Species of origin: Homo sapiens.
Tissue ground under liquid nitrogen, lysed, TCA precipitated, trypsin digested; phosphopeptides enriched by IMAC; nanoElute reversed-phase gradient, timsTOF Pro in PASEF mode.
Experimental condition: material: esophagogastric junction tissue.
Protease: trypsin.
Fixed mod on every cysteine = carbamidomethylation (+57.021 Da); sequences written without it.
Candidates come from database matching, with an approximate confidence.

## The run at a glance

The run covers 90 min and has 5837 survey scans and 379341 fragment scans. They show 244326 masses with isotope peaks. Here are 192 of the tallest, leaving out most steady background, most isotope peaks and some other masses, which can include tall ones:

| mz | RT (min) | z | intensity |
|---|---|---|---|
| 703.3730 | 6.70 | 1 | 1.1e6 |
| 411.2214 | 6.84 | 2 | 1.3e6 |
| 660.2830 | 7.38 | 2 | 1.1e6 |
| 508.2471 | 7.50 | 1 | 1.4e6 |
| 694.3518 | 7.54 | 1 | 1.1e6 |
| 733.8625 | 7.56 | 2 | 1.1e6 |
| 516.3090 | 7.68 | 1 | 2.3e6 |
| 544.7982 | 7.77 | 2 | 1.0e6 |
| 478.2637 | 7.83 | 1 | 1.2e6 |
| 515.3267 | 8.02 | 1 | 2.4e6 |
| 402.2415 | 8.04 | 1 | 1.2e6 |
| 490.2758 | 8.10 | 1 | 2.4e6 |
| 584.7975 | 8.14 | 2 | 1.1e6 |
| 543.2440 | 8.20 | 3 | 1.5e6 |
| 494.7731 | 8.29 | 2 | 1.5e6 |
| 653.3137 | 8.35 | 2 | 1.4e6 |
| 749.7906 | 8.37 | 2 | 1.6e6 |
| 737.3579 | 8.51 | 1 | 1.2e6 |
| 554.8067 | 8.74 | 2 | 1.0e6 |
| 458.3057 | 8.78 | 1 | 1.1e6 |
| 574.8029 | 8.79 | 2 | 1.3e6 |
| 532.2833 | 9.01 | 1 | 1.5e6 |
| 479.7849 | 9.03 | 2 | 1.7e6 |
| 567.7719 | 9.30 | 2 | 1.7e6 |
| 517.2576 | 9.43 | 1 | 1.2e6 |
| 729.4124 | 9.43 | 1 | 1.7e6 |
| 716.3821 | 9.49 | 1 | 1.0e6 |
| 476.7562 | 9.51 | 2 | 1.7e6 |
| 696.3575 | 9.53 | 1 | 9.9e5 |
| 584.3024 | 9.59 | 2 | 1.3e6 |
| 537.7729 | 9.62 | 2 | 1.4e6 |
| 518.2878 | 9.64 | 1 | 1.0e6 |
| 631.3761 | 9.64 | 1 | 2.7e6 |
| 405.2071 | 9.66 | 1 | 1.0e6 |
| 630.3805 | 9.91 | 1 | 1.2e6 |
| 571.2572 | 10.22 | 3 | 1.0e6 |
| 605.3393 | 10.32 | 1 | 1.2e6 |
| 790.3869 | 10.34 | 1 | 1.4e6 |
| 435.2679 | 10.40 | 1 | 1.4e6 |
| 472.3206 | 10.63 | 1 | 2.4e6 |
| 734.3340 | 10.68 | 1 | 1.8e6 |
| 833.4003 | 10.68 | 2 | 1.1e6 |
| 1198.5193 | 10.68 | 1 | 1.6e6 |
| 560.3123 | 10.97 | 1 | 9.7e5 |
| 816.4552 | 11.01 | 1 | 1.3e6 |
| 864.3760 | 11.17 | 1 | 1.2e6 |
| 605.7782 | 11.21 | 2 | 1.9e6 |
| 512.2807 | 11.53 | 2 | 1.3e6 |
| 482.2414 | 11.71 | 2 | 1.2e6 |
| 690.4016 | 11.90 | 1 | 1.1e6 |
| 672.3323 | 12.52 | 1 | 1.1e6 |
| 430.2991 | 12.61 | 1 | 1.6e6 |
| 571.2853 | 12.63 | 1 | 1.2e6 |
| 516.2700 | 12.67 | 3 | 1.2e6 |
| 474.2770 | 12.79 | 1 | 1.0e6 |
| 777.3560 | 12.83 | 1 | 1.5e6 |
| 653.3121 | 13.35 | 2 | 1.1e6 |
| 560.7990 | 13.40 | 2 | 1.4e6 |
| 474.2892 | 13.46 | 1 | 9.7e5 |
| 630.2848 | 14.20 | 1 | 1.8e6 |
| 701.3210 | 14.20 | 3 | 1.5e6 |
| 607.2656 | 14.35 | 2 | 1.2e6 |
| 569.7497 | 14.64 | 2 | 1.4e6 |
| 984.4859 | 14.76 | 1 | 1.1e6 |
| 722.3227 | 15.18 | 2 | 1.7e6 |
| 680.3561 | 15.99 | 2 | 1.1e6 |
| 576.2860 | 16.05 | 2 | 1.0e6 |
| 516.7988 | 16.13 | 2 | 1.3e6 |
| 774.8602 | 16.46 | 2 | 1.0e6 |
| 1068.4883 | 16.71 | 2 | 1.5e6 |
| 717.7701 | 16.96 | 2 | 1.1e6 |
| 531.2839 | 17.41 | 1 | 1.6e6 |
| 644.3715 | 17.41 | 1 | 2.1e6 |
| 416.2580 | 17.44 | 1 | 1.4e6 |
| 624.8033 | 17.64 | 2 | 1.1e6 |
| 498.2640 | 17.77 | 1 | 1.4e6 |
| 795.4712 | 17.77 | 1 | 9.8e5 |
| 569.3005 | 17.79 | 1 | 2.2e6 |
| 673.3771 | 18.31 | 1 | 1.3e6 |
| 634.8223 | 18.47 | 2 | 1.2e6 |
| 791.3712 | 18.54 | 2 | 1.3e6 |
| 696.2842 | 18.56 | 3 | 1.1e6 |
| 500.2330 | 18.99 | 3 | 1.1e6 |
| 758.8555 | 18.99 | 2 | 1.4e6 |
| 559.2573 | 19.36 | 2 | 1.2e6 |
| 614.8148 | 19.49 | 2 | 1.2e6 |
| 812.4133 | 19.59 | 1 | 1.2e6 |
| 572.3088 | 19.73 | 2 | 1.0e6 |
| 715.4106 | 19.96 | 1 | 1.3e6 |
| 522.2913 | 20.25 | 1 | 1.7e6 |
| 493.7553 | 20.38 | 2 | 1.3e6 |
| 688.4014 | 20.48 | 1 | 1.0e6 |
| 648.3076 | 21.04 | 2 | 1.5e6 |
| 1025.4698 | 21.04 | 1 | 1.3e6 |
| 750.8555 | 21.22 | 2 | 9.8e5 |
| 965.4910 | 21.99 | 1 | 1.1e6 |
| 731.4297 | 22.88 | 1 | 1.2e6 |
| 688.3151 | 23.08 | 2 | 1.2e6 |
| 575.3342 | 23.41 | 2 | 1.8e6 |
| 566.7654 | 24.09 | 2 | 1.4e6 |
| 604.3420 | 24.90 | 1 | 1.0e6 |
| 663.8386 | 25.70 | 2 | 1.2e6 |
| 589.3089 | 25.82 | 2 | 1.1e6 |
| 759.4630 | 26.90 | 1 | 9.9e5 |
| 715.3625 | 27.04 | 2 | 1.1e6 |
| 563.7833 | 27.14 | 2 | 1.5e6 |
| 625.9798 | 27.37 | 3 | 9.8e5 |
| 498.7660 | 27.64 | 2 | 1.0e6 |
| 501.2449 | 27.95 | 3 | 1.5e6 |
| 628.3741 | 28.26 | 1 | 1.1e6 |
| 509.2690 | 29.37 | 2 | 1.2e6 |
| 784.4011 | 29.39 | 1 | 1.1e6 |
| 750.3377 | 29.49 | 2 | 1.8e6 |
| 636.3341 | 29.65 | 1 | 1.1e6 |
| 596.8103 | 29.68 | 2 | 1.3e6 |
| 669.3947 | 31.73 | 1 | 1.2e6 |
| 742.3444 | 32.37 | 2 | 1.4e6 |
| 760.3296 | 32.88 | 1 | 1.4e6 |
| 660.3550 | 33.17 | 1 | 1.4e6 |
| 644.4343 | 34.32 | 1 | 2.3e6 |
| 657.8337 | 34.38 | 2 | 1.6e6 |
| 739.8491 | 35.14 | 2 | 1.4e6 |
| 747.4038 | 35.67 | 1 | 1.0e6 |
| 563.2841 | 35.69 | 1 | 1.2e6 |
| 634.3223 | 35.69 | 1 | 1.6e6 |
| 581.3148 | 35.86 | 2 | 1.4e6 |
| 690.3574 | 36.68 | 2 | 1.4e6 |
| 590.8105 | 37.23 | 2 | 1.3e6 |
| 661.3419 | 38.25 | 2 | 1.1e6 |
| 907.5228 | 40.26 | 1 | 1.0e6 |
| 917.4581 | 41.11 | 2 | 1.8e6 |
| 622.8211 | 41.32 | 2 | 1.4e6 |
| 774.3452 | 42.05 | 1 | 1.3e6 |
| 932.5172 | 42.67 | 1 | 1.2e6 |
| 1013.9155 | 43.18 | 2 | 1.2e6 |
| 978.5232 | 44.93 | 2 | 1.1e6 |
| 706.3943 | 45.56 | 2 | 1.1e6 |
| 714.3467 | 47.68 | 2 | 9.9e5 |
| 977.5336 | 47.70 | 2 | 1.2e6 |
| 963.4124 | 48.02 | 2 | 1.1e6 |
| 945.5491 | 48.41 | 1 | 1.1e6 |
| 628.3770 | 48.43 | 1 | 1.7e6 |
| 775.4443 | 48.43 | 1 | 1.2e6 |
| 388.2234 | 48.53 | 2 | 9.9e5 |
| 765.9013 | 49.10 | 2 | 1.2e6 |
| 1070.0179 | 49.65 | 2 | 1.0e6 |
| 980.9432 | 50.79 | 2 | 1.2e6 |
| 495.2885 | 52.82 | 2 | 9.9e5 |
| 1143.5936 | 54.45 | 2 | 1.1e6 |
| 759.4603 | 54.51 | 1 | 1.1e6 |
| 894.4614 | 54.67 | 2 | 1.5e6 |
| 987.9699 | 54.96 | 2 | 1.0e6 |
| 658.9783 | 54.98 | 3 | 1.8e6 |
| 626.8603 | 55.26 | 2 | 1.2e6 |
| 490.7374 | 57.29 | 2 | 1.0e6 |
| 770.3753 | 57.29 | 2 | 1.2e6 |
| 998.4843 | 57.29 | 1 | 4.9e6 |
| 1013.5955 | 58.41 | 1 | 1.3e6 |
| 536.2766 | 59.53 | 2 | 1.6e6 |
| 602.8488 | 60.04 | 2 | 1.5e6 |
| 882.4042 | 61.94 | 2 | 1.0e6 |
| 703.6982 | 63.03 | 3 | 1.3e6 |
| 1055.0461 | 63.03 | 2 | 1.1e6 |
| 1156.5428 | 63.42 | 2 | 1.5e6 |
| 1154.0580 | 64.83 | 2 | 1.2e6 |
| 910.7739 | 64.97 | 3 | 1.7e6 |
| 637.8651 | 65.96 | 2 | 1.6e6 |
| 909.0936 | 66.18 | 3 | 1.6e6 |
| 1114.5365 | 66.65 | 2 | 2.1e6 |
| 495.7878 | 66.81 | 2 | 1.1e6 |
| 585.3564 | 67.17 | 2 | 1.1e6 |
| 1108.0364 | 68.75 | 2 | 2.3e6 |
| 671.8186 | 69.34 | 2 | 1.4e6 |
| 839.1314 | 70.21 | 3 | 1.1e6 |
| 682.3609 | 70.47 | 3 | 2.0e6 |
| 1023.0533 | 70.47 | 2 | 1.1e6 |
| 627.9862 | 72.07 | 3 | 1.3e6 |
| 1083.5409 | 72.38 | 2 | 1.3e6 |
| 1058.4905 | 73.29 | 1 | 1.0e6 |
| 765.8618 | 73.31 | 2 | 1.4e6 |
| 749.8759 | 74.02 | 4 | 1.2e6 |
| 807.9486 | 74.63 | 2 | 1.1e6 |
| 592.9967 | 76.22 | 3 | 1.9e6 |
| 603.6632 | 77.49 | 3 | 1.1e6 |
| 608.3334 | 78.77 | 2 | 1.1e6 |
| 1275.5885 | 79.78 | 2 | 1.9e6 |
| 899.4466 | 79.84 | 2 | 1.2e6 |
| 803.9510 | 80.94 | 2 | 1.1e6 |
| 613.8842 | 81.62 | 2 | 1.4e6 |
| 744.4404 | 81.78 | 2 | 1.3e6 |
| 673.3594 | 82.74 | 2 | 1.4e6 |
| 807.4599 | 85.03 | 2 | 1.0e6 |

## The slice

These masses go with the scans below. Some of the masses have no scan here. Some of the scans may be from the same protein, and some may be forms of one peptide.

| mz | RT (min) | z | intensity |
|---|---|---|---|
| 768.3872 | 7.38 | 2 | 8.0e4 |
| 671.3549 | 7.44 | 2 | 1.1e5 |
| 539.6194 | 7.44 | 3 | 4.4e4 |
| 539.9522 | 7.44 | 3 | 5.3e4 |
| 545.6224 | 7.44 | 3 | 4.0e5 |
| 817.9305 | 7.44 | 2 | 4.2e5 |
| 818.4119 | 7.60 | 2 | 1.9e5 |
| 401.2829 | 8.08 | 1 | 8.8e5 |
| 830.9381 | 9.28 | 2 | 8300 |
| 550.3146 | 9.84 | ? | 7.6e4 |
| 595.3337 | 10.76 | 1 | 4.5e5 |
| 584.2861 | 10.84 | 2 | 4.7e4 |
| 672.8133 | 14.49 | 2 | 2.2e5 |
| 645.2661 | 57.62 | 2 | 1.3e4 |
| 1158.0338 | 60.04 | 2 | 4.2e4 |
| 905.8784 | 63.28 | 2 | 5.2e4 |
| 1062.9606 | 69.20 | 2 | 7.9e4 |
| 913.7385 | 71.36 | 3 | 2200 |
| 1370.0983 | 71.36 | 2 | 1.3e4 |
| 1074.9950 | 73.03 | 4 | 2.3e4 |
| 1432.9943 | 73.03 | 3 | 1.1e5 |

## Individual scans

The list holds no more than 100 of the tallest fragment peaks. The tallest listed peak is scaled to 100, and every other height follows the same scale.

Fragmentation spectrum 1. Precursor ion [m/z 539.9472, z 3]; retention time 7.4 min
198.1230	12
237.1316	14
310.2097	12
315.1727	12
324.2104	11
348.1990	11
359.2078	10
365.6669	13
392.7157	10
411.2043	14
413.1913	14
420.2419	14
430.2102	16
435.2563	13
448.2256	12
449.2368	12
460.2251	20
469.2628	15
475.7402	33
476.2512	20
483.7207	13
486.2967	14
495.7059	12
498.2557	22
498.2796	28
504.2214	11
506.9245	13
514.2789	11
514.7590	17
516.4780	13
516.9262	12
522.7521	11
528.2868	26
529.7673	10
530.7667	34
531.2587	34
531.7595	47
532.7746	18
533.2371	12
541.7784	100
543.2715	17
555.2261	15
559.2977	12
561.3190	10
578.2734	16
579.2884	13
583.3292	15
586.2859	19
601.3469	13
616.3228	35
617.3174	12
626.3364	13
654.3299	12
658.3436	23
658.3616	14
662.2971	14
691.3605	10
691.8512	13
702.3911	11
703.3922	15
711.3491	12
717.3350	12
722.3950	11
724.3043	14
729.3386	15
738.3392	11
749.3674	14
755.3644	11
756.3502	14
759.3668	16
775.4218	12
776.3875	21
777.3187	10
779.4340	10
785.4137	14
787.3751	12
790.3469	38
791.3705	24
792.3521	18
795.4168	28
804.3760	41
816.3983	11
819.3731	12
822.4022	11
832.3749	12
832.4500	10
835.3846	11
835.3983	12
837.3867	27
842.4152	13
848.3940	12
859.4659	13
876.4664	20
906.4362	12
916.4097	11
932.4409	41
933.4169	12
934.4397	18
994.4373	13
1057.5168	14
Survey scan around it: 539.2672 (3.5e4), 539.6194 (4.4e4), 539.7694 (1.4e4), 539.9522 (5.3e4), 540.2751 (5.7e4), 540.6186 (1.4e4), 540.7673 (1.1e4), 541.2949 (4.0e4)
Peaks accounted for: nothing assigned
Candidate sequences: unidentified

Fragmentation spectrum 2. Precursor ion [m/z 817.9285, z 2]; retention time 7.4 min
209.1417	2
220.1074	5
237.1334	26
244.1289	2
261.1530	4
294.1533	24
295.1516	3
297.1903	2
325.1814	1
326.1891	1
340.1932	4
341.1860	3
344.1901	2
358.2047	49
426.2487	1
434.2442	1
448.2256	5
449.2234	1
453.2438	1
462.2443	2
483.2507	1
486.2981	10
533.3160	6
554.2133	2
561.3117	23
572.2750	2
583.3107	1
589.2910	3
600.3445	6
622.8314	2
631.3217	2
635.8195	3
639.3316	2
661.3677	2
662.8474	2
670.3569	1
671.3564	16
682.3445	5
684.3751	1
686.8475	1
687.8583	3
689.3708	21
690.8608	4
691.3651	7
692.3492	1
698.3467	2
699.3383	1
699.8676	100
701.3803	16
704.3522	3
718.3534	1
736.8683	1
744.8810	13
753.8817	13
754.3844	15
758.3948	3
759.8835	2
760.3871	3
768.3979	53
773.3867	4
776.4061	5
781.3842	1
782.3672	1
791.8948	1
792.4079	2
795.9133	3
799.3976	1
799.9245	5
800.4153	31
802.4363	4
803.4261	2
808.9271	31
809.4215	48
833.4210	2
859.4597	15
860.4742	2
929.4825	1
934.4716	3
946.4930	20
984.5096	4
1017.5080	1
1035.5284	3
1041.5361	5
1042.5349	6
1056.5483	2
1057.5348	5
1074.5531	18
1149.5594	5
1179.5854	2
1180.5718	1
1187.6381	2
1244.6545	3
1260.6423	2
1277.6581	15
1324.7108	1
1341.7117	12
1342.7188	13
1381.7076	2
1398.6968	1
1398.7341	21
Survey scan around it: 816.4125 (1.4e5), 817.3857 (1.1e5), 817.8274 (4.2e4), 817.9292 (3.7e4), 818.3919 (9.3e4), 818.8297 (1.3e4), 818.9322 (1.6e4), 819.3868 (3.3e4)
Peaks accounted for: 261.1530: y2+ +NK | 358.2047: y3+ +P | 486.2981: y4+ +K | 600.3445: y5+ +N | 802.4363: y7+ +TT | 859.4597: y8+ +G | 946.4930: y9+ +S | 1074.5531: y10+ +Q | 1187.6381: y11+ +I | 1244.6545: y12+ +G | 622.8314: y12++ | 1341.7117: y13+ +P | 671.3564: y13++ | 1398.7341: y14+ +G | 699.8676: y14++ | 768.3979: y15++ +H | 237.1334: b2+ +VH | 294.1533: b3+ +G | 448.2256: b5+ +PG | 561.3117: b6+ +I | 689.3708: b7+ +Q | 776.4061: b8+ +S | 833.4210: b9+ +G | 934.4716: b10+ +T | 1035.5284: b11+ +T | 1149.5594: b12+ +N | 1277.6581: b13+ +K | 639.3316: b13++ | 687.8583: b14++ +P | 744.8810: b15++ +N | 244.1289: y2-NH3+ | 341.1860: y3-NH3+ | 583.3107: y5-NH3+ | 1056.5483: y10-H2O+ | 1057.5348: y10-NH3+ | 662.8474: y13-NH3++ | 1381.7076: y14-NH3+ | 690.8608: y14-H2O++ | 759.8835: y15-NH3++ | 758.3948: b8-H2O+ | 1017.5080: b11-H2O+ | 1260.6423: b13-NH3+ | 209.1417: a2+ | 533.3160: a6+ | 808.9271: parent-H2O++ | 809.4215: parent-NH3++ | 344.1901: internal TNK | 760.3871: y15-NH3++ isotope | 1342.7188: y13+ isotope
Candidate sequences:
  VHGPGIQSGTTNKPNK (99%)
Protein: Filamin-A (FLNA, P21333)

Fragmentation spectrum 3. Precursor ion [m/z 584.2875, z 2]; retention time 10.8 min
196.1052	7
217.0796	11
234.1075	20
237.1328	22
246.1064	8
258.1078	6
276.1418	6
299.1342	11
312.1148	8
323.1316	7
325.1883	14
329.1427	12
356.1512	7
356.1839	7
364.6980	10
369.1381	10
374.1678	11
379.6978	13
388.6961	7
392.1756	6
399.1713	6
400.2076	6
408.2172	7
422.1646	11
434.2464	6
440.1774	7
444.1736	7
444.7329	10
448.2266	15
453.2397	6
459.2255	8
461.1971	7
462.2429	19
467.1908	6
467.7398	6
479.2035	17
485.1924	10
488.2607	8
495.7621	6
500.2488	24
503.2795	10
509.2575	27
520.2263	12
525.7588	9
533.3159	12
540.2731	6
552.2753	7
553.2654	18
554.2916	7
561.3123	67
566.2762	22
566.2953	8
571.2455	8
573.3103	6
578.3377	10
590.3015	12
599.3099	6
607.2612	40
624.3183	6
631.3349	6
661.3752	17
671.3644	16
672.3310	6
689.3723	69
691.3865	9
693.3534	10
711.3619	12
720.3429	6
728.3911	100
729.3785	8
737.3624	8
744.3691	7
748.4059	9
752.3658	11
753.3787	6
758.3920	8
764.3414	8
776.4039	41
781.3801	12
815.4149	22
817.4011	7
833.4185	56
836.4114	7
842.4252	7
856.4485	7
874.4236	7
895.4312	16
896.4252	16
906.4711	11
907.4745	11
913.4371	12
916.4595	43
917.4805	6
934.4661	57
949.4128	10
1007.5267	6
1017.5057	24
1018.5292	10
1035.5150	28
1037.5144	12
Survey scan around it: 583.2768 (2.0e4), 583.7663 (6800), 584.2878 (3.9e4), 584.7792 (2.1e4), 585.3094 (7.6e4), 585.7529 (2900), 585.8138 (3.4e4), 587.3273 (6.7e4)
Compared with scan 2, this peptide measures about 467.28 Da lighter. The peaks in common include that scan's b2+, b5+, b6+, b7+, b8+, b9+, b10+ and b11+. Moved by the same mass: scan 2's y8+ to 392.1756 (y4+ here), y9+ to 479.2035 (y5+ here), y10+ to 607.2612 (y6+ here), y11+ to 720.3429 (y7+ here), y13+ to 874.4236 (y9+ here).
Peaks accounted for: 234.1075: y2+ +TN | 392.1756: y4+ +GT | 479.2035: y5+ +S | 607.2612: y6+ +Q | 720.3429: y7+ +I | 874.4236: y9+ +PG | 237.1328: b2+ +VH | 448.2266: b5+ +GPG | 561.3123: b6+ +I | 689.3723: b7+ +Q | 776.4039: b8+ +S | 388.6961: b8++ | 833.4185: b9+ +G | 934.4661: b10+ +T | 467.7398: b10++ | 1035.5150: b11+ +T | 217.0796: y2-NH3+ | 374.1678: y4-H2O+ | 461.1971: y5-H2O+ | 913.4371: y10-H2O+ | 525.7588: y11-H2O++ | 276.1418: b3-H2O+ | 671.3644: b7-H2O+ | 672.3310: b7-NH3+ | 758.3920: b8-H2O+ | 379.6978: b8-H2O++ | 815.4149: b9-H2O+ | 408.2172: b9-H2O++ | 916.4595: b10-H2O+ | 459.2255: b10-NH3++ | 1017.5057: b11-H2O+ | 509.2575: b11-H2O++ | 533.3159: a6+ | 661.3752: a7+ | 748.4059: a8+ | 906.4711: a10+ | 1007.5267: a11+ | 246.1064: internal SGT | 540.2731: internal PGIQSG | 907.4745: a10+ isotope
Candidate sequences:
  VHGPGIQSGTTN (99%)
Protein: Filamin-A (FLNA, P21333)

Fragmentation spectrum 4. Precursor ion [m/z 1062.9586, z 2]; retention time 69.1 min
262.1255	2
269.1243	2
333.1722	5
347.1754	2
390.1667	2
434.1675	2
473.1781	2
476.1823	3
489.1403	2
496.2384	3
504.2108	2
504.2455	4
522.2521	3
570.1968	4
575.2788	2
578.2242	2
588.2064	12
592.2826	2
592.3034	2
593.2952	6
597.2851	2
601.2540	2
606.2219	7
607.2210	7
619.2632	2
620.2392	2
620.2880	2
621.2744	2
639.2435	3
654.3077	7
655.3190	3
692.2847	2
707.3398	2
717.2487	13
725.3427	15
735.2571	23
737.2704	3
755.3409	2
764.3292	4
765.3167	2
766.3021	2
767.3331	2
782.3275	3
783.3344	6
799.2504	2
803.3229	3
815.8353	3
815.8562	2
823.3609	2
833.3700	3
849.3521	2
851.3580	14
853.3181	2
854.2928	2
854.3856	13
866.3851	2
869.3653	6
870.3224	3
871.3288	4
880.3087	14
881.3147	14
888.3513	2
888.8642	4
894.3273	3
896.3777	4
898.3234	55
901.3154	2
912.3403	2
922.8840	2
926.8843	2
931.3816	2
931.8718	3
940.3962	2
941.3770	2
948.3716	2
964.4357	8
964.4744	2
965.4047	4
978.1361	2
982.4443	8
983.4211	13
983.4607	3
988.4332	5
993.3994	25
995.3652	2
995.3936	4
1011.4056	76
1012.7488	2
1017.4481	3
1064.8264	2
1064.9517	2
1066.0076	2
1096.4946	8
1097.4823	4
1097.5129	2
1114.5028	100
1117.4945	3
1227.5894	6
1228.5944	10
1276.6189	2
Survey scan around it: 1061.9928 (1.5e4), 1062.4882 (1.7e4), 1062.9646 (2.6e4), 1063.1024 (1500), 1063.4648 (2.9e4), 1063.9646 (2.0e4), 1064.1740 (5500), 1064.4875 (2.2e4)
Peaks accounted for: 333.1722: y3+ +SLN | 496.2384: y4+ +Y | 597.2851: y5+ +T | 654.3077: y6+ +G | 725.3427: y7+ +A | 854.3856: y8+ +E | 1017.4481: y9+ +Y | 1114.5028: y10+ +P | 1227.5894: y11+ +I | 606.2219: b6+ | 735.2571: b7+ +E | 898.3234: b8+ +Y | 1011.4056: b9+ +I | 707.3398: y7-H2O+ | 1096.4946: y10-H2O+ | 1097.4823: y10-NH3+ | 489.1403: b5-H2O+ | 588.2064: b6-H2O+ | 717.2487: b7-H2O+ | 880.3087: b8-H2O+ | 993.3994: b9-H2O+ | 578.2242: a6+ | 870.3224: a8+ | 390.1667: internal PYE | 434.1675: internal SCSV | 476.1823: internal CSVE | 881.3147: b8-H2O+ isotope
Candidate sequences:
  DGSCSVEYIPYEAGTYSLN (99%)
Protein: Filamin-A (FLNA, P21333)

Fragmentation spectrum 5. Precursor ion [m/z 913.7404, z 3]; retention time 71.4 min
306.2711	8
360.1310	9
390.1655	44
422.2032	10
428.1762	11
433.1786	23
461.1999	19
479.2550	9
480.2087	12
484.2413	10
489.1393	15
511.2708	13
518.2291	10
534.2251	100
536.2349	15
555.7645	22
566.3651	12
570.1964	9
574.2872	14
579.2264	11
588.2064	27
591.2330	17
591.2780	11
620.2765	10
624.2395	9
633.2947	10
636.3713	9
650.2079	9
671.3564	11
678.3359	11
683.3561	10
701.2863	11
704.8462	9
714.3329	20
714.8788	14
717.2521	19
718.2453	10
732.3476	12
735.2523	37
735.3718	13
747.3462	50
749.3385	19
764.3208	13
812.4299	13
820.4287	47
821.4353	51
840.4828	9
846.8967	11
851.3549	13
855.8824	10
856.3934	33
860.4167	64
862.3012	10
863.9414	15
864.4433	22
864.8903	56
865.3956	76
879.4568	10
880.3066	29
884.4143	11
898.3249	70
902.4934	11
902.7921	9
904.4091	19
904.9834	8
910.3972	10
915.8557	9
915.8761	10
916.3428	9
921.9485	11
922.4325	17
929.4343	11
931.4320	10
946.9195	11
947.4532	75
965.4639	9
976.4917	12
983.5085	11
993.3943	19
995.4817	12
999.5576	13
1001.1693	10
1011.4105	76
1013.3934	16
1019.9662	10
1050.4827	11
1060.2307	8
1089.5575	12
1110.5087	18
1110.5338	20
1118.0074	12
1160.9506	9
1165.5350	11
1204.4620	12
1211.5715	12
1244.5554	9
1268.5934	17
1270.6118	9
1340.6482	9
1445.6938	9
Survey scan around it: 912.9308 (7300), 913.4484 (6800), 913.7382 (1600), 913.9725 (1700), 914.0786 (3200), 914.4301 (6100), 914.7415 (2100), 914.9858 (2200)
Relative to scan 4, the neutral mass is about 614.30 Da heavier. The peaks in common include scan 4's b7+, b8+ and b9+. Moved by the same mass: scan 4's y3+ to 947.4532 (y9+ here), y4+ to 1110.5338 (y10+ here), y5+ to 1211.5715 (y11+ here), y6+ to 1268.5934 (y12+ here).
Peaks accounted for: 433.1786: y4+ | 534.2251: y5+ +T | 633.2947: y6+ +V | 747.3462: y7+ +N | 860.4167: y8+ +L | 947.4532: y9+ +S | 1110.5338: y10+ +Y | 555.7645: y10++ | 1211.5715: y11+ +T | 1268.5934: y12+ +G | 864.8903: y16++ | 735.2523: b7+ | 898.3249: b8+ +Y | 1011.4105: b9+ +I | 422.2032: y8-NH3++ | 929.4343: y9-H2O+ | 855.8824: y16-H2O++ | 856.3934: y16-NH3++ | 489.1393: b5-H2O+ | 588.2064: b6-H2O+ | 717.2521: b7-H2O+ | 880.3066: b8-H2O+ | 993.3943: b9-H2O+ | 390.1655: internal PYE | 461.1999: internal PYEA | 865.3956: y16++ isotope
Candidate sequences:
  DGSCSVEYIPYEAGTYSLNVTYGGH (99%)
Protein: Filamin-A (FLNA, P21333)

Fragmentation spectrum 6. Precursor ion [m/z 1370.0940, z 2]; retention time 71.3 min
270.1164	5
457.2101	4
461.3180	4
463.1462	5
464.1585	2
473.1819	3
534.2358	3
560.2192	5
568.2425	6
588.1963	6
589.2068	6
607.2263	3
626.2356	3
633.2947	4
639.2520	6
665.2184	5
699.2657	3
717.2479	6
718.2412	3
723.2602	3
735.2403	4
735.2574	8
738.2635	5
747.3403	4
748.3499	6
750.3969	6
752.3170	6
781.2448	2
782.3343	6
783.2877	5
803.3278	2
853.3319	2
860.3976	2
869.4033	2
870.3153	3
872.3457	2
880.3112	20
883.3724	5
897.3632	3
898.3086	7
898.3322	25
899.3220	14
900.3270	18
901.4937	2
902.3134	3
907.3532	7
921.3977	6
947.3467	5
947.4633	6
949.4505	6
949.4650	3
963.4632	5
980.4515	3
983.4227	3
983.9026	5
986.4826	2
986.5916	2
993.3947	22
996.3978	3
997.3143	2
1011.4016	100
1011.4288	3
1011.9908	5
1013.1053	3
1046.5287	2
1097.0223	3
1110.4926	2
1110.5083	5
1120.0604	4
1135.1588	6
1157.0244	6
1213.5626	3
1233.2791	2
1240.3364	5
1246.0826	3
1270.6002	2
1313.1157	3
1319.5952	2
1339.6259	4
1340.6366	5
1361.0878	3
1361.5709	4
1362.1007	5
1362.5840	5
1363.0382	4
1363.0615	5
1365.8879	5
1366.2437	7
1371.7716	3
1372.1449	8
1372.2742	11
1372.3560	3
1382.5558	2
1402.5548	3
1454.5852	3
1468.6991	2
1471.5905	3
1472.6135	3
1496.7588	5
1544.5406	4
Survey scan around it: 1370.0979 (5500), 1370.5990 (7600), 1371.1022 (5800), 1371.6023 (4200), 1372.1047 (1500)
The same neutral mass as scan 5, in a different charge state and at about the same time. Shared peaks include scan 5's b7+, b8+, b9+, y5+, y6+, y7+ and y9+.
Peaks accounted for: 270.1164: y3+ +GGH | 534.2358: y5+ +TY | 633.2947: y6+ +V | 747.3403: y7+ +N | 947.4633: y9+ +SL | 1110.5083: y10+ +Y | 1339.6259: y13+ +AGT | 1468.6991: y14+ +E | 735.2574: b7+ | 898.3322: b8+ +Y | 1011.4016: b9+ +I | 1471.5905: b13+ | 717.2479: b7-H2O+ | 880.3112: b8-H2O+ | 993.3947: b9-H2O+ | 1382.5558: b12-H2O+ | 1361.0878: parent-H2O++ | 1361.5709: parent-NH3++ | 1340.6366: y13+ isotope
Candidate sequences:
  DGSCSVEYIPYEAGTYSLNVTYGGH (99%)
Protein: Filamin-A (FLNA, P21333)

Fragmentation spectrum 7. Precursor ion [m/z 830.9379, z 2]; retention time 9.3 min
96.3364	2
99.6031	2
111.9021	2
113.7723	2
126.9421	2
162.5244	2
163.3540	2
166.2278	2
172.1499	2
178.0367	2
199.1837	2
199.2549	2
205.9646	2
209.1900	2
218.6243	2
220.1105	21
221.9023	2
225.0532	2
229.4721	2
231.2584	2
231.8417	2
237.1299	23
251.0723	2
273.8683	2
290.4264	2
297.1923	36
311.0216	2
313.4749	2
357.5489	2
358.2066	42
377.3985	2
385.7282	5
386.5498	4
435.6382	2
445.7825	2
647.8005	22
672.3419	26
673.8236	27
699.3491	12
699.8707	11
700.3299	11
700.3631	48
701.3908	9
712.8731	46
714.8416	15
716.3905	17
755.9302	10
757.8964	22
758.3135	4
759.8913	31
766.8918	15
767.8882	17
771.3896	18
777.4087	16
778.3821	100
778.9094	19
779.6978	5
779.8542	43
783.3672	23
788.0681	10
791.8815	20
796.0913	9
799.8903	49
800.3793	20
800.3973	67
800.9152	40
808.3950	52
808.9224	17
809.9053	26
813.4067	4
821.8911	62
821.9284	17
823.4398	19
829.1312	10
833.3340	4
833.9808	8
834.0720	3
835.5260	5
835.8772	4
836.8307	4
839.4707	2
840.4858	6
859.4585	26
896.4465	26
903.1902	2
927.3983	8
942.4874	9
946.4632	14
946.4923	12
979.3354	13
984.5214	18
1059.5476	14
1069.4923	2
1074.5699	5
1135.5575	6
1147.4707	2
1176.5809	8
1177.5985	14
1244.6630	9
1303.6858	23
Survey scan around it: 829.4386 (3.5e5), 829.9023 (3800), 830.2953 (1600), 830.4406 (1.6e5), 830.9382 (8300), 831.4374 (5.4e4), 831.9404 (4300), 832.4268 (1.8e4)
Peaks accounted for: nothing assigned
Candidate sequences: none found

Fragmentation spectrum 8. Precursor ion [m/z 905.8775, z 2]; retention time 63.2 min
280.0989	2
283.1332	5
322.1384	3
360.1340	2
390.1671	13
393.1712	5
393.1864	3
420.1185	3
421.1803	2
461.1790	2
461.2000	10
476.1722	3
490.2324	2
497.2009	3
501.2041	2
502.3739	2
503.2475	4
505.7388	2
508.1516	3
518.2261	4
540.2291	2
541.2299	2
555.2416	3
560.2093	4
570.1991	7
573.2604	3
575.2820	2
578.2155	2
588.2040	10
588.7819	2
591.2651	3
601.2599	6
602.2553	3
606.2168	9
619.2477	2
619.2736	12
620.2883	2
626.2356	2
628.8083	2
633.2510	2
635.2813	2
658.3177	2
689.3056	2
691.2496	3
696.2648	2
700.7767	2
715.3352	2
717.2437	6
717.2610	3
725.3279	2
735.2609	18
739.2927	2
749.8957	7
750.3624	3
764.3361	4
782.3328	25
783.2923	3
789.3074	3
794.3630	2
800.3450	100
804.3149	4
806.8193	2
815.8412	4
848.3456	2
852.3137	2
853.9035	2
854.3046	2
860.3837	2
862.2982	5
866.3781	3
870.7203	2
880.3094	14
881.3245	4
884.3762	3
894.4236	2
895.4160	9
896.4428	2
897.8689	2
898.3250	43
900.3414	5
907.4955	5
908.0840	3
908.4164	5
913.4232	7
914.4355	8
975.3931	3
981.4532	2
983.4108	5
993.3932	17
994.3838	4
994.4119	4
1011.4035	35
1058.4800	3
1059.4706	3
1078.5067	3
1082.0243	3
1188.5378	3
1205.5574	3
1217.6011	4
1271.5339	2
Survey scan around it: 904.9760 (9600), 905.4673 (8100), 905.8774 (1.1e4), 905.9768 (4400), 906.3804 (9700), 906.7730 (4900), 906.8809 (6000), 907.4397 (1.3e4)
Against scan 4, this peptide measures about 314.16 Da lighter. Shared peaks include scan 4's b6+, b7+, b8+ and b9+. Moved by the same mass: that scan's y8+ to 540.2291 (y5+ here), y10+ to 800.3450 (y7+ here), y11+ to 913.4232 (y8+ here).
Peaks accounted for: 283.1332: y2+ +TY | 540.2291: y5+ +EAG | 800.3450: y7+ +PY | 913.4232: y8+ +I | 420.1185: b4+ | 606.2168: b6+ +SV | 735.2609: b7+ +E | 898.3250: b8+ +Y | 1011.4035: b9+ +I | 1271.5339: b11+ +PY | 322.1384: y3-H2O+ | 393.1712: y4-H2O+ | 782.3328: y7-H2O+ | 895.4160: y8-H2O+ | 1058.4800: y9-H2O+ | 588.2040: b6-H2O+ | 717.2437: b7-H2O+ | 880.3094: b8-H2O+ | 993.3932: b9-H2O+ | 983.4108: a9+ | 390.1671: internal PYE | 461.2000: internal PYEA | 503.2475: internal EYIP | 518.2261: internal PYEAG | 619.2736: internal PYEAGT
Candidate sequences:
  DGSCSVEYIPYEAGTY (90%)
Protein: Filamin-A (FLNA, P21333)

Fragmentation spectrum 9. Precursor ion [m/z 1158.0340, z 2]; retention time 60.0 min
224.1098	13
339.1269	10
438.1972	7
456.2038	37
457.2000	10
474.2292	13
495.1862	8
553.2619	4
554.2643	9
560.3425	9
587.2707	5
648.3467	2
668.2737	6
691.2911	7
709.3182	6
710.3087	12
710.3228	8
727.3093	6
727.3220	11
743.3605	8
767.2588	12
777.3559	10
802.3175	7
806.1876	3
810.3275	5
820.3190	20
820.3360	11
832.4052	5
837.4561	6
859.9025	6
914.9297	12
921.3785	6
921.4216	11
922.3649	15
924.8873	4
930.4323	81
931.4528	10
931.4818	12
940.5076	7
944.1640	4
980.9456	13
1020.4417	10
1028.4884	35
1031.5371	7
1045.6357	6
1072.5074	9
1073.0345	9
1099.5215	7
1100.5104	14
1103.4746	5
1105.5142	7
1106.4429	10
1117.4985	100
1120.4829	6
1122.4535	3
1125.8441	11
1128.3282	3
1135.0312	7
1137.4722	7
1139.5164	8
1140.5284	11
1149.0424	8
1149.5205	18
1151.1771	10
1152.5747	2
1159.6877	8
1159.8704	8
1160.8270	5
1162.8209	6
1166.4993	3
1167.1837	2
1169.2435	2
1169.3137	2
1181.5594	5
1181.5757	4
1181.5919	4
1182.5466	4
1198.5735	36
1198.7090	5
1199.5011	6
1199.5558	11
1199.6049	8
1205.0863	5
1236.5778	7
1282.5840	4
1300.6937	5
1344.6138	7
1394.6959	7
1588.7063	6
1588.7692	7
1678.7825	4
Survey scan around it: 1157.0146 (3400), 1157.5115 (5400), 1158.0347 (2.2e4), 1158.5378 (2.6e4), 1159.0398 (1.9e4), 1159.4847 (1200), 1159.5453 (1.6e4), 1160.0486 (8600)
Peaks accounted for: 474.2292: y4+ | 691.2911: y6+ +GC | 820.3190: y7+ +E | 921.3785: y8+ +T | 1020.4417: y9+ +V | 1117.4985: y10+ +P | 1344.6138: y12+ +QV | 1588.7692: y14+ +PF | 930.4323: y17++ +PSS | 1028.4884: y19++ +PV | 1100.5104: y21++ +GS | 456.2038: b5+ | 553.2619: b6+ +P | 727.3220: b8+ +SS | 1099.5215: b11+ +PFQ | 1198.5735: b12+ +V | 1394.6959: b14+ +PV | 457.2000: y4-NH3+ | 802.3175: y7-H2O+ | 1199.5558: y11-NH3+ | 921.4216: y17-H2O++ | 339.1269: b4-H2O+ | 438.1972: b5-H2O+ | 709.3182: b8-H2O+ | 1181.5594: b12-NH3+ | 1149.0424: parent-H2O++ | 1149.5205: parent-NH3++
Candidate sequences:
  DGSPVPSSPFQVPVTEGCDPSR (99%)
Protein: Filamin-A (FLNA, P21333)

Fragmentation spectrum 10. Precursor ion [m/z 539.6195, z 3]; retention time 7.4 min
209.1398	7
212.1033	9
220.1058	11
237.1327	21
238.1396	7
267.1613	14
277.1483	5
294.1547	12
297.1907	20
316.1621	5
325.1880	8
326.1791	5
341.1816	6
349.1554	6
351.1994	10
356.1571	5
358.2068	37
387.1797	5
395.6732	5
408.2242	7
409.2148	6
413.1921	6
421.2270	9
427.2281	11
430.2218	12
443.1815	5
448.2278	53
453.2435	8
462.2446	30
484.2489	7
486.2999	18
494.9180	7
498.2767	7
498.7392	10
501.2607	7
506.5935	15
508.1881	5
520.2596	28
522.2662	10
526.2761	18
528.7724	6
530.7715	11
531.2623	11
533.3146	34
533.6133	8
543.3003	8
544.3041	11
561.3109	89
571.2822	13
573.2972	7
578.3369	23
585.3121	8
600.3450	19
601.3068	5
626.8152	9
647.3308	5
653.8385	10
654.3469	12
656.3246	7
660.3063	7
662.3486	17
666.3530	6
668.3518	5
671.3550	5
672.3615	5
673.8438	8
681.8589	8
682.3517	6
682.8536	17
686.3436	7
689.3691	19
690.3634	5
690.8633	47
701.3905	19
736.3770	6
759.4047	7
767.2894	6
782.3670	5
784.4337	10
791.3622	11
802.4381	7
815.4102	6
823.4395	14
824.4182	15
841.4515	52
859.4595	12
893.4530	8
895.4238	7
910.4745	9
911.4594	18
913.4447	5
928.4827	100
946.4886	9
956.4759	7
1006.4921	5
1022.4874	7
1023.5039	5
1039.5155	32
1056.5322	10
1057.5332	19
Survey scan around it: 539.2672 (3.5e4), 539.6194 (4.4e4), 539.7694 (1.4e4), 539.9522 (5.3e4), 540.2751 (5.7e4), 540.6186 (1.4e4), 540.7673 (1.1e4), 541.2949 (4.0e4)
Peaks accounted for: nothing assigned
Candidate sequences: unknown

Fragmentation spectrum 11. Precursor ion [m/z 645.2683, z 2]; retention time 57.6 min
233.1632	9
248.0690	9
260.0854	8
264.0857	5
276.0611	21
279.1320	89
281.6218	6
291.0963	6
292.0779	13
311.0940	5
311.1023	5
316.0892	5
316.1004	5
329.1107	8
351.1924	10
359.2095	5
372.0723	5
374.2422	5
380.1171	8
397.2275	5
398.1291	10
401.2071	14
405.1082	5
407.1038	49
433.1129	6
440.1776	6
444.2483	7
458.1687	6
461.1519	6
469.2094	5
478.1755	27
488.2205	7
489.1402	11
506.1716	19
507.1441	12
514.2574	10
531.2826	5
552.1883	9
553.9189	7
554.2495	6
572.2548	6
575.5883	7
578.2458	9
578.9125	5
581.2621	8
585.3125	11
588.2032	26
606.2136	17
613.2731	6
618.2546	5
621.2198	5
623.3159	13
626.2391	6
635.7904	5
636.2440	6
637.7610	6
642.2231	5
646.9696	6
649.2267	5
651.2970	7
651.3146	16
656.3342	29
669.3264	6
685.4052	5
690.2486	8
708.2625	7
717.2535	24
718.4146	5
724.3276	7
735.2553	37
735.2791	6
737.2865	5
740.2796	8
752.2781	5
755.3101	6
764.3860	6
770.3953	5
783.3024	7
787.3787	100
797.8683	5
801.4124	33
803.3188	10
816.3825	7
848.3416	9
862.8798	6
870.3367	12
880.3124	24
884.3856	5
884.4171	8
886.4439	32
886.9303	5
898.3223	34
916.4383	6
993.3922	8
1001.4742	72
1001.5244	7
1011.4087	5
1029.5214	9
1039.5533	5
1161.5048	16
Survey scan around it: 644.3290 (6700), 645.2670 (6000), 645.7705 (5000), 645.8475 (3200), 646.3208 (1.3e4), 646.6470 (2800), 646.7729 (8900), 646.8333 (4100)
Compared with scan 8, the neutral mass is about 521.22 Da lighter. Shared peaks include scan 8's b6+, b7+, b8+ and b9+. Moved by the same mass: scan 8's y7+ to 279.1320 (y2+ here).
Peaks accounted for: 279.1320: y2+ +PY | 260.0854: b3+ +DGS | 507.1441: b5+ +CS | 606.2136: b6+ +V | 735.2553: b7+ +E | 898.3223: b8+ +Y | 1011.4087: b9+ +I | 489.1402: b5-H2O+ | 588.2032: b6-H2O+ | 880.3124: b8-H2O+ | 993.3922: b9-H2O+
Candidate sequences:
  DGSCSVEYIPY (99%)
Protein: Filamin-A (FLNA, P21333)

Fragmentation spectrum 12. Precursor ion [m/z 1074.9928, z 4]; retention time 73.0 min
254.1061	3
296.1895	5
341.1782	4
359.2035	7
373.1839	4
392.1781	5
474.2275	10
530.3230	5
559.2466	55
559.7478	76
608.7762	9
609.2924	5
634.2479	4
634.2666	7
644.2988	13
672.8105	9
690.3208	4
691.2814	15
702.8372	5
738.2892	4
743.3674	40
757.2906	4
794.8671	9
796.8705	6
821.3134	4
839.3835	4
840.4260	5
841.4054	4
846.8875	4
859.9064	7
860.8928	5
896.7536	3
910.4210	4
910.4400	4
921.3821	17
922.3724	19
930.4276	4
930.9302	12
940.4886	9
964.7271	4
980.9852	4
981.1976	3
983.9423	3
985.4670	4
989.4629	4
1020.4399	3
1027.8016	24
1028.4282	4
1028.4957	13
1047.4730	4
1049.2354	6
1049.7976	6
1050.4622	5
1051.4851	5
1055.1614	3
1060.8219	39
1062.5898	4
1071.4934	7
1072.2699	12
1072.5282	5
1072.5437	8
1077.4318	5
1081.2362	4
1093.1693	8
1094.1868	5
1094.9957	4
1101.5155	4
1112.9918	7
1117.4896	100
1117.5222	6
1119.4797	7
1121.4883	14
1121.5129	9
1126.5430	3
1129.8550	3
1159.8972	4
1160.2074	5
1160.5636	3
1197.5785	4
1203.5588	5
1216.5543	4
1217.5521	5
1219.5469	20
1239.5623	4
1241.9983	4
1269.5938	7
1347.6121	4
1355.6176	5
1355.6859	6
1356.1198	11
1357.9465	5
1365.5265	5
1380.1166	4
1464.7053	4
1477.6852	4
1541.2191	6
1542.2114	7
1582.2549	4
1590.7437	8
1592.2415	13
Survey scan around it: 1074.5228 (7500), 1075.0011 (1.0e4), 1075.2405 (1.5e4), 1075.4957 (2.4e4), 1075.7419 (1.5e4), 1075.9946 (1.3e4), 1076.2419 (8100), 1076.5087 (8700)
Against scan 9, this peptide measures about 1981.89 Da heavier. The peaks in common include scan 9's y4+, y6+, y8+, y9+, y10+, y17++ and y19++.
Peaks accounted for: 359.2035: y3+ +PSR | 474.2275: y4+ +D | 634.2666: y5+ +C | 691.2814: y6+ +G | 921.3821: y8+ +TE | 1020.4399: y9+ +V | 1117.4896: y10+ +P | 559.2466: y10++ | 1216.5543: y11+ +V | 608.7762: y11++ | 672.8105: y12++ +Q | 794.8671: y14++ +PF | 930.4276: y17++ +PSS | 1028.4957: y19++ +PV | 1239.5623: y23++ | 392.1781: b3+ +VEY | 859.9064: b15++ | 910.4210: b16++ +T | 1121.4883: b20++ | 1219.5469: b22++ +PV | 1541.2191: b28++ | 1590.7437: b29++ +V | 341.1782: internal GSPV | 373.1839: internal PFQ | 644.2988: internal PSSPFQ | 559.7478: y10++ isotope | 1217.5521: y11+ isotope
Candidate sequences:
  VEYTPYEEGLHSVDVTYDGSPVPSSPFQVPVTEGCDPSR (90%)
Protein: Filamin-A (FLNA, P21333)

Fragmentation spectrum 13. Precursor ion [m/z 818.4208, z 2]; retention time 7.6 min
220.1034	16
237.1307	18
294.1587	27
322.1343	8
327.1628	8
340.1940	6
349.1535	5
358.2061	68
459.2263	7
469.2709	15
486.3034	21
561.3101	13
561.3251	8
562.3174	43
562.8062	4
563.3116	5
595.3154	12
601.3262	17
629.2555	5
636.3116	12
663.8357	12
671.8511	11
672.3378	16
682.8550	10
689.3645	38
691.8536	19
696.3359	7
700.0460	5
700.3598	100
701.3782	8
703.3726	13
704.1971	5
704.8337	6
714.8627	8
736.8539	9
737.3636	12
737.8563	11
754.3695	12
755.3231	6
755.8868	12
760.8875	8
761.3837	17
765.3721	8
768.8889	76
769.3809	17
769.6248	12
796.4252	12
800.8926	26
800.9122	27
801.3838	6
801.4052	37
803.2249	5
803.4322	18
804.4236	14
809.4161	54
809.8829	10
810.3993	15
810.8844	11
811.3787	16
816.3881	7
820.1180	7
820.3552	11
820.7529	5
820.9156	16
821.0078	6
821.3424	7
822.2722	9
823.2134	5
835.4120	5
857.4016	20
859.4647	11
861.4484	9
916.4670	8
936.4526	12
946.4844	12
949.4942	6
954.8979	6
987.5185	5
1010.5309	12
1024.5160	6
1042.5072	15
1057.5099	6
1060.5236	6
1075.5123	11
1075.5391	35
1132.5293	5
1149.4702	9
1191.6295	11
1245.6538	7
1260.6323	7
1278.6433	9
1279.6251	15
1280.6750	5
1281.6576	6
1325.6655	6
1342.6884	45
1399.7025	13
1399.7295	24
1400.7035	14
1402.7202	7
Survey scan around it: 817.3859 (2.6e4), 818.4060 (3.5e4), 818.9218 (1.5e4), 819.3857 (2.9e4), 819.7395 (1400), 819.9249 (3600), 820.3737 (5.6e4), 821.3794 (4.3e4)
Compared with scan 2, the neutral mass is about 0.98 Da heavier. Shared peaks include scan 2's b2+, b3+, b6+, b7+, y3+ and y4+. Shifted by that mass: scan 2's b13+ to 1278.6433, y5+ to 601.3262, y7+ to 803.4322, y10+ to 1075.5391, y12+ to 1245.6538.
Peaks accounted for: 358.2061: y3+ +PNK | 486.3034: y4+ +K | 601.3262: y5+ +N[+0.9840] | 803.4322: y7+ +TT | 1075.5391: y10+ +QSG | 1245.6538: y12+ +GI | 1342.6884: y13+ +P | 671.8511: y13++ | 1399.7295: y14+ +G | 700.3598: y14++ | 768.8889: y15++ +H | 237.1307: b2+ +VH | 294.1587: b3+ +G | 561.3101: b6+ +PGI | 689.3645: b7+ +Q | 1278.6433: b13+ | 469.2709: y4-NH3+ | 1057.5099: y10-H2O+ | 1325.6655: y13-NH3+ | 691.8536: y14-NH3++ | 672.3378: b7-NH3+ | 816.3881: b9-NH3+ | 916.4670: b10-H2O+ | 459.2263: b10-NH3++ | 1132.5293: b12-H2O+ | 1260.6323: b13-H2O+ | 736.8539: b15-NH3++ | 809.4161: parent-H2O++
Candidate sequences:
  VHGPGIQSGTTN[+0.9840]KPNK (70%)
  VHGPGIQ[+0.9840]SGTTNKPNK (30%)
Protein: Filamin-A (FLNA, P21333)

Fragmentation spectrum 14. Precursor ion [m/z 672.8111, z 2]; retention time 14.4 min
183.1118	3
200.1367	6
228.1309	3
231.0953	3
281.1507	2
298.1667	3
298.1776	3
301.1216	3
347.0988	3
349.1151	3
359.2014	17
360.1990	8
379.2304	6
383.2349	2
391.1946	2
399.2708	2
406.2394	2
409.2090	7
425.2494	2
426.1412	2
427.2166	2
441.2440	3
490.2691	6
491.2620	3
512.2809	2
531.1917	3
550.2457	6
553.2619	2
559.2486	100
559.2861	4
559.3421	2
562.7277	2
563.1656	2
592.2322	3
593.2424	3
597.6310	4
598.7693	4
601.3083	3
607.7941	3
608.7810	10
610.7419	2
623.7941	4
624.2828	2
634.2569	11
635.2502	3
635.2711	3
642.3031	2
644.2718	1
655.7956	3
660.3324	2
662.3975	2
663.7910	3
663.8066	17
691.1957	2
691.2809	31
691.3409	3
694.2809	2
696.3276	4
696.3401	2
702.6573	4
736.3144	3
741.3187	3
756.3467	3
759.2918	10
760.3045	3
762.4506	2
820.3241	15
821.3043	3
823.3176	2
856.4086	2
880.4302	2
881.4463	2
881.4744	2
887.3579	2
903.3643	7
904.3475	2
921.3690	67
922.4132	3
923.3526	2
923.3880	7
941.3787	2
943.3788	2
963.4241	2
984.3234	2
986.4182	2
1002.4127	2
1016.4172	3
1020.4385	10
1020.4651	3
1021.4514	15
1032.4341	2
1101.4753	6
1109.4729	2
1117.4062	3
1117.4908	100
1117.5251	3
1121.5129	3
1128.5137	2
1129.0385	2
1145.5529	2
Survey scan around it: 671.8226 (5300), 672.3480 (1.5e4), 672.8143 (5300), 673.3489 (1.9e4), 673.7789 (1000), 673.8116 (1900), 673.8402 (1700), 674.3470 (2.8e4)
Compared with scan 9, the neutral mass is about 970.45 Da lighter. Shared peaks include that scan's y6+, y7+, y8+, y9+ and y10+. Shifted by that mass: scan 9's b12+ to 228.1309 (b2+ here).
Peaks accounted for: 359.2014: y3+ +PSR | 634.2569: y5+ +CD | 691.2809: y6+ +G | 820.3241: y7+ +E | 921.3690: y8+ +T | 1020.4385: y9+ +V | 1117.4908: y10+ +P | 559.2486: y10++ | 608.7810: y11++ +V | 228.1309: b2+ +QV | 986.4182: b9+ | 903.3643: y8-H2O+ | 904.3475: y8-NH3+ | 1002.4127: y9-H2O+ | 550.2457: y10-H2O++ | 406.2394: b4-H2O+ | 200.1367: a2+ | 663.8066: parent-H2O++ | 231.0953: internal TE | 347.0988: internal EGC | 427.2166: internal PVTE | 644.2718: internal PVTEGC
Candidate sequences:
  QVPVTEGCDPSR (99%)
Protein: Filamin-A (FLNA, P21333)

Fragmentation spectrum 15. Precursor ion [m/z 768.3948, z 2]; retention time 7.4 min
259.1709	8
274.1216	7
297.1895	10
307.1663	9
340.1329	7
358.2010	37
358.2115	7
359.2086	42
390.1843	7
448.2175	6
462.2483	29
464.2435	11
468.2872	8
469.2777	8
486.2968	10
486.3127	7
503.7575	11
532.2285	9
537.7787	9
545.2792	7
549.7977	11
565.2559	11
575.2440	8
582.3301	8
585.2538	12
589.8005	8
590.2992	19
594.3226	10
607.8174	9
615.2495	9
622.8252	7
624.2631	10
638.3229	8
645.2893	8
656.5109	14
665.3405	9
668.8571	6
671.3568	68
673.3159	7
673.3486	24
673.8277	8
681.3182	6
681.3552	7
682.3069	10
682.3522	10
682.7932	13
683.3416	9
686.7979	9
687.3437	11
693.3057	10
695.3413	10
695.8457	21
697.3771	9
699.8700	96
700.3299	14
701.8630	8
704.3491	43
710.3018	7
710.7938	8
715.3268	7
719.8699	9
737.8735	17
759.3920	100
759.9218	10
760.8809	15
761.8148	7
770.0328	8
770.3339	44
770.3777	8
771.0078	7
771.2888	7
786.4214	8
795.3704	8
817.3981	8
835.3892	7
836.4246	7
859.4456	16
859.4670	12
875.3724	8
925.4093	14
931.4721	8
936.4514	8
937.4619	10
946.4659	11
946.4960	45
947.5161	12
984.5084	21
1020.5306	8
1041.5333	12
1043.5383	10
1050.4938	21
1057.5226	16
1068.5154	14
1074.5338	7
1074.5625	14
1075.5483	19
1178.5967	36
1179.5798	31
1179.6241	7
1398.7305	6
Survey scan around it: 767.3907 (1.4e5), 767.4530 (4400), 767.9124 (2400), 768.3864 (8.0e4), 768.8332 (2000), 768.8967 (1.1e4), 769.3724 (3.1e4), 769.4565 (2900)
Compared with scan 2, the neutral mass is about 99.07 Da lighter. Recurring here: that scan's y4+, y8+, y9+, y10+, y12++, y13++, y14+ and y14++. Moved by the same mass: that scan's b6+ to 462.2483 (b5+ here), b7+ to 590.2992 (b6+ here), b10+ to 835.3892 (b9+ here), b11+ to 936.4514 (b10+ here), b12+ to 1050.4938 (b11+ here).
Peaks accounted for: 358.2115: y3+ +PNK | 486.2968: y4+ +K | 859.4670: y8+ | 946.4960: y9+ +S | 1074.5625: y10+ +Q | 537.7787: y10++ | 594.3226: y11++ +I | 622.8252: y12++ +G | 671.3568: y13++ +P | 1398.7305: y14+ +G | 699.8700: y14++ | 462.2483: b5+ | 590.2992: b6+ +Q | 835.3892: b9+ +SGT | 936.4514: b10+ +T | 1050.4938: b11+ +N | 1178.5967: b12+ +K | 589.8005: b12++ | 638.3229: b13++ +P | 695.3413: b14++ +N | 469.2777: y4-NH3+ | 1057.5226: y10-NH3+ | 817.3981: b9-H2O+ | 759.3920: parent-H2O++ | 937.4619: b10+ isotope
Candidate sequences:
  HGPGIQSGTTNKPNK (99%)
Protein: Filamin-A (FLNA, P21333)

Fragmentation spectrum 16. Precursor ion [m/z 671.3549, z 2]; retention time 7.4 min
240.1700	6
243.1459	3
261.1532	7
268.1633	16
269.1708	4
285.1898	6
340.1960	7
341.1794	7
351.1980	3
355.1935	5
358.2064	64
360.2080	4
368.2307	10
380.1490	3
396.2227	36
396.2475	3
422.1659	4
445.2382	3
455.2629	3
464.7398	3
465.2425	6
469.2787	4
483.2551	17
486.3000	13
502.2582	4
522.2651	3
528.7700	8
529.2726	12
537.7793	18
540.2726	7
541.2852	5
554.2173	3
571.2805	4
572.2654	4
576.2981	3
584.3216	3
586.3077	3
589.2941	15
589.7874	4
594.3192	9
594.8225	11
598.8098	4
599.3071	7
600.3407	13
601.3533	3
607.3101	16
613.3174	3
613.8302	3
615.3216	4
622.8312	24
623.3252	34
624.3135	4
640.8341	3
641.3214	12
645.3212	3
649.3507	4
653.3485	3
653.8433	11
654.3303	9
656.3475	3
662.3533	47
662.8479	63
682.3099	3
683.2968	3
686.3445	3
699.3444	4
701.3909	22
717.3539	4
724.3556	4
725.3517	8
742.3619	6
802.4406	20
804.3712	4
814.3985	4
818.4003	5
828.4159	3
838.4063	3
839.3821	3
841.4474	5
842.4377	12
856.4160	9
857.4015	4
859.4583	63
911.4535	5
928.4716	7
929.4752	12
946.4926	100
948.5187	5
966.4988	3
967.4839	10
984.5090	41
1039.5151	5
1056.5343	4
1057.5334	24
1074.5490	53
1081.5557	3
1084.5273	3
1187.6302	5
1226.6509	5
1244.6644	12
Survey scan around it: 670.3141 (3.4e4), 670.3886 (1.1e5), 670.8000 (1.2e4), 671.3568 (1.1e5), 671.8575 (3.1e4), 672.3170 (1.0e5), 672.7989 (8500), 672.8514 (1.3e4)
Against scan 15, the neutral mass is about 194.08 Da lighter. Shared peaks include that scan's y3+, y4+, y8+, y9+, y10+, y10++, y11++ and y12++. Moved by the same mass: that scan's b5+ to 268.1633 (b3+ here), b6+ to 396.2227 (b4+ here), b9+ to 641.3214 (b7+ here), b10+ to 742.3619 (b8+ here), b11+ to 856.4160 (b9+ here).
Peaks accounted for: 261.1532: y2+ +NK | 358.2064: y3+ +P | 486.3000: y4+ +K | 600.3407: y5+ +N | 701.3909: y6+ +T | 351.1980: y6++ | 802.4406: y7+ +T | 859.4583: y8+ +G | 946.4926: y9+ +S | 1074.5490: y10+ +Q | 537.7793: y10++ | 1187.6302: y11+ +I | 594.3192: y11++ | 1244.6644: y12+ +G | 622.8312: y12++ | 268.1633: b3+ +PGI | 396.2227: b4+ +Q | 483.2551: b5+ +S | 540.2726: b6+ +G | 641.3214: b7+ +T | 742.3619: b8+ +T | 856.4160: b9+ +N | 984.5090: b10+ +K | 1081.5557: b11+ +P | 541.2852: b11++ | 243.1459: y2-H2O+ | 340.1960: y3-H2O+ | 341.1794: y3-NH3+ | 469.2787: y4-NH3+ | 841.4474: y8-H2O+ | 842.4377: y8-NH3+ | 928.4716: y9-H2O+ | 929.4752: y9-NH3+ | 464.7398: y9-H2O++ | 1056.5343: y10-H2O+ | 1057.5334: y10-NH3+ | 528.7700: y10-H2O++ | 529.2726: y10-NH3++ | 1226.6509: y12-H2O+ | 613.8302: y12-H2O++ | 465.2425: b5-H2O+ | 522.2651: b6-H2O+ | 724.3556: b8-H2O+ | 725.3517: b8-NH3+ | 838.4063: b9-H2O+ | 839.3821: b9-NH3+ | 966.4988: b10-H2O+ | 967.4839: b10-NH3+ | 589.2941: b12-H2O++ | 589.7874: b12-NH3++ | 240.1700: a3+ | 828.4159: a9+ | 662.3533: parent-H2O++ | 662.8479: parent-NH3++ | 445.2382: internal TTNK | 594.8225: y11++ isotope
Candidate sequences:
  PGIQSGTTNKPNK (99%)
Protein: Filamin-A (FLNA, P21333)

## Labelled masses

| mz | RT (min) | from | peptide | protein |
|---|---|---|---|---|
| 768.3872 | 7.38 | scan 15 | HGPGIQSGTTNKPNK | FLNA |
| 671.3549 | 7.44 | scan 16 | PGIQSGTTNKPNK | FLNA |
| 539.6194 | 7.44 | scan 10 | no label | - |
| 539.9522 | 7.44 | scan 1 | no label | - |
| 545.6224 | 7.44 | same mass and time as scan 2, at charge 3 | VHGPGIQSGTTNKPNK | FLNA |
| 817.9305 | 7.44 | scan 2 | VHGPGIQSGTTNKPNK | FLNA |
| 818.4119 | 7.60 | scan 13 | VHGPGIQSGTTN[+0.9840]KPNK (site uncertain) | FLNA |
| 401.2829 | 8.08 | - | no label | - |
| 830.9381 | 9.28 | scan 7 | no label | - |
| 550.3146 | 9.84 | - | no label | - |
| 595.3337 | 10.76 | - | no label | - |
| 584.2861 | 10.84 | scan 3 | VHGPGIQSGTTN | FLNA |
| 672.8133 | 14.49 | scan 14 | QVPVTEGCDPSR | FLNA |
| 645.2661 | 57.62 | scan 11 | DGSCSVEYIPY | FLNA |
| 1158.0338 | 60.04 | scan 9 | DGSPVPSSPFQVPVTEGCDPSR | FLNA |
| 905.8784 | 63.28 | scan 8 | DGSCSVEYIPYEAGTY | FLNA |
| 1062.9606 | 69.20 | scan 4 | DGSCSVEYIPYEAGTYSLN | FLNA |
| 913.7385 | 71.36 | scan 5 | DGSCSVEYIPYEAGTYSLNVTYGGH | FLNA |
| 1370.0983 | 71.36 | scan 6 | DGSCSVEYIPYEAGTYSLNVTYGGH | FLNA |
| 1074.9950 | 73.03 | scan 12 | VEYTPYEEGLHSVDVTYDGSPVPSSPFQVPVTEGCDPSR | FLNA |
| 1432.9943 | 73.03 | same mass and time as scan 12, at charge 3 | VEYTPYEEGLHSVDVTYDGSPVPSSPFQVPVTEGCDPSR | FLNA |

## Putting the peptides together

- Scans 2, 3, 4, 5, 6, 8, 9, 11, 12, 13, 14, 15 and 16: 11 peptides of Filamin-A (FLNA, P21333). These scans cover residues 1319-1357, 1360-1375 and 1407-1431 of its 2647 residues.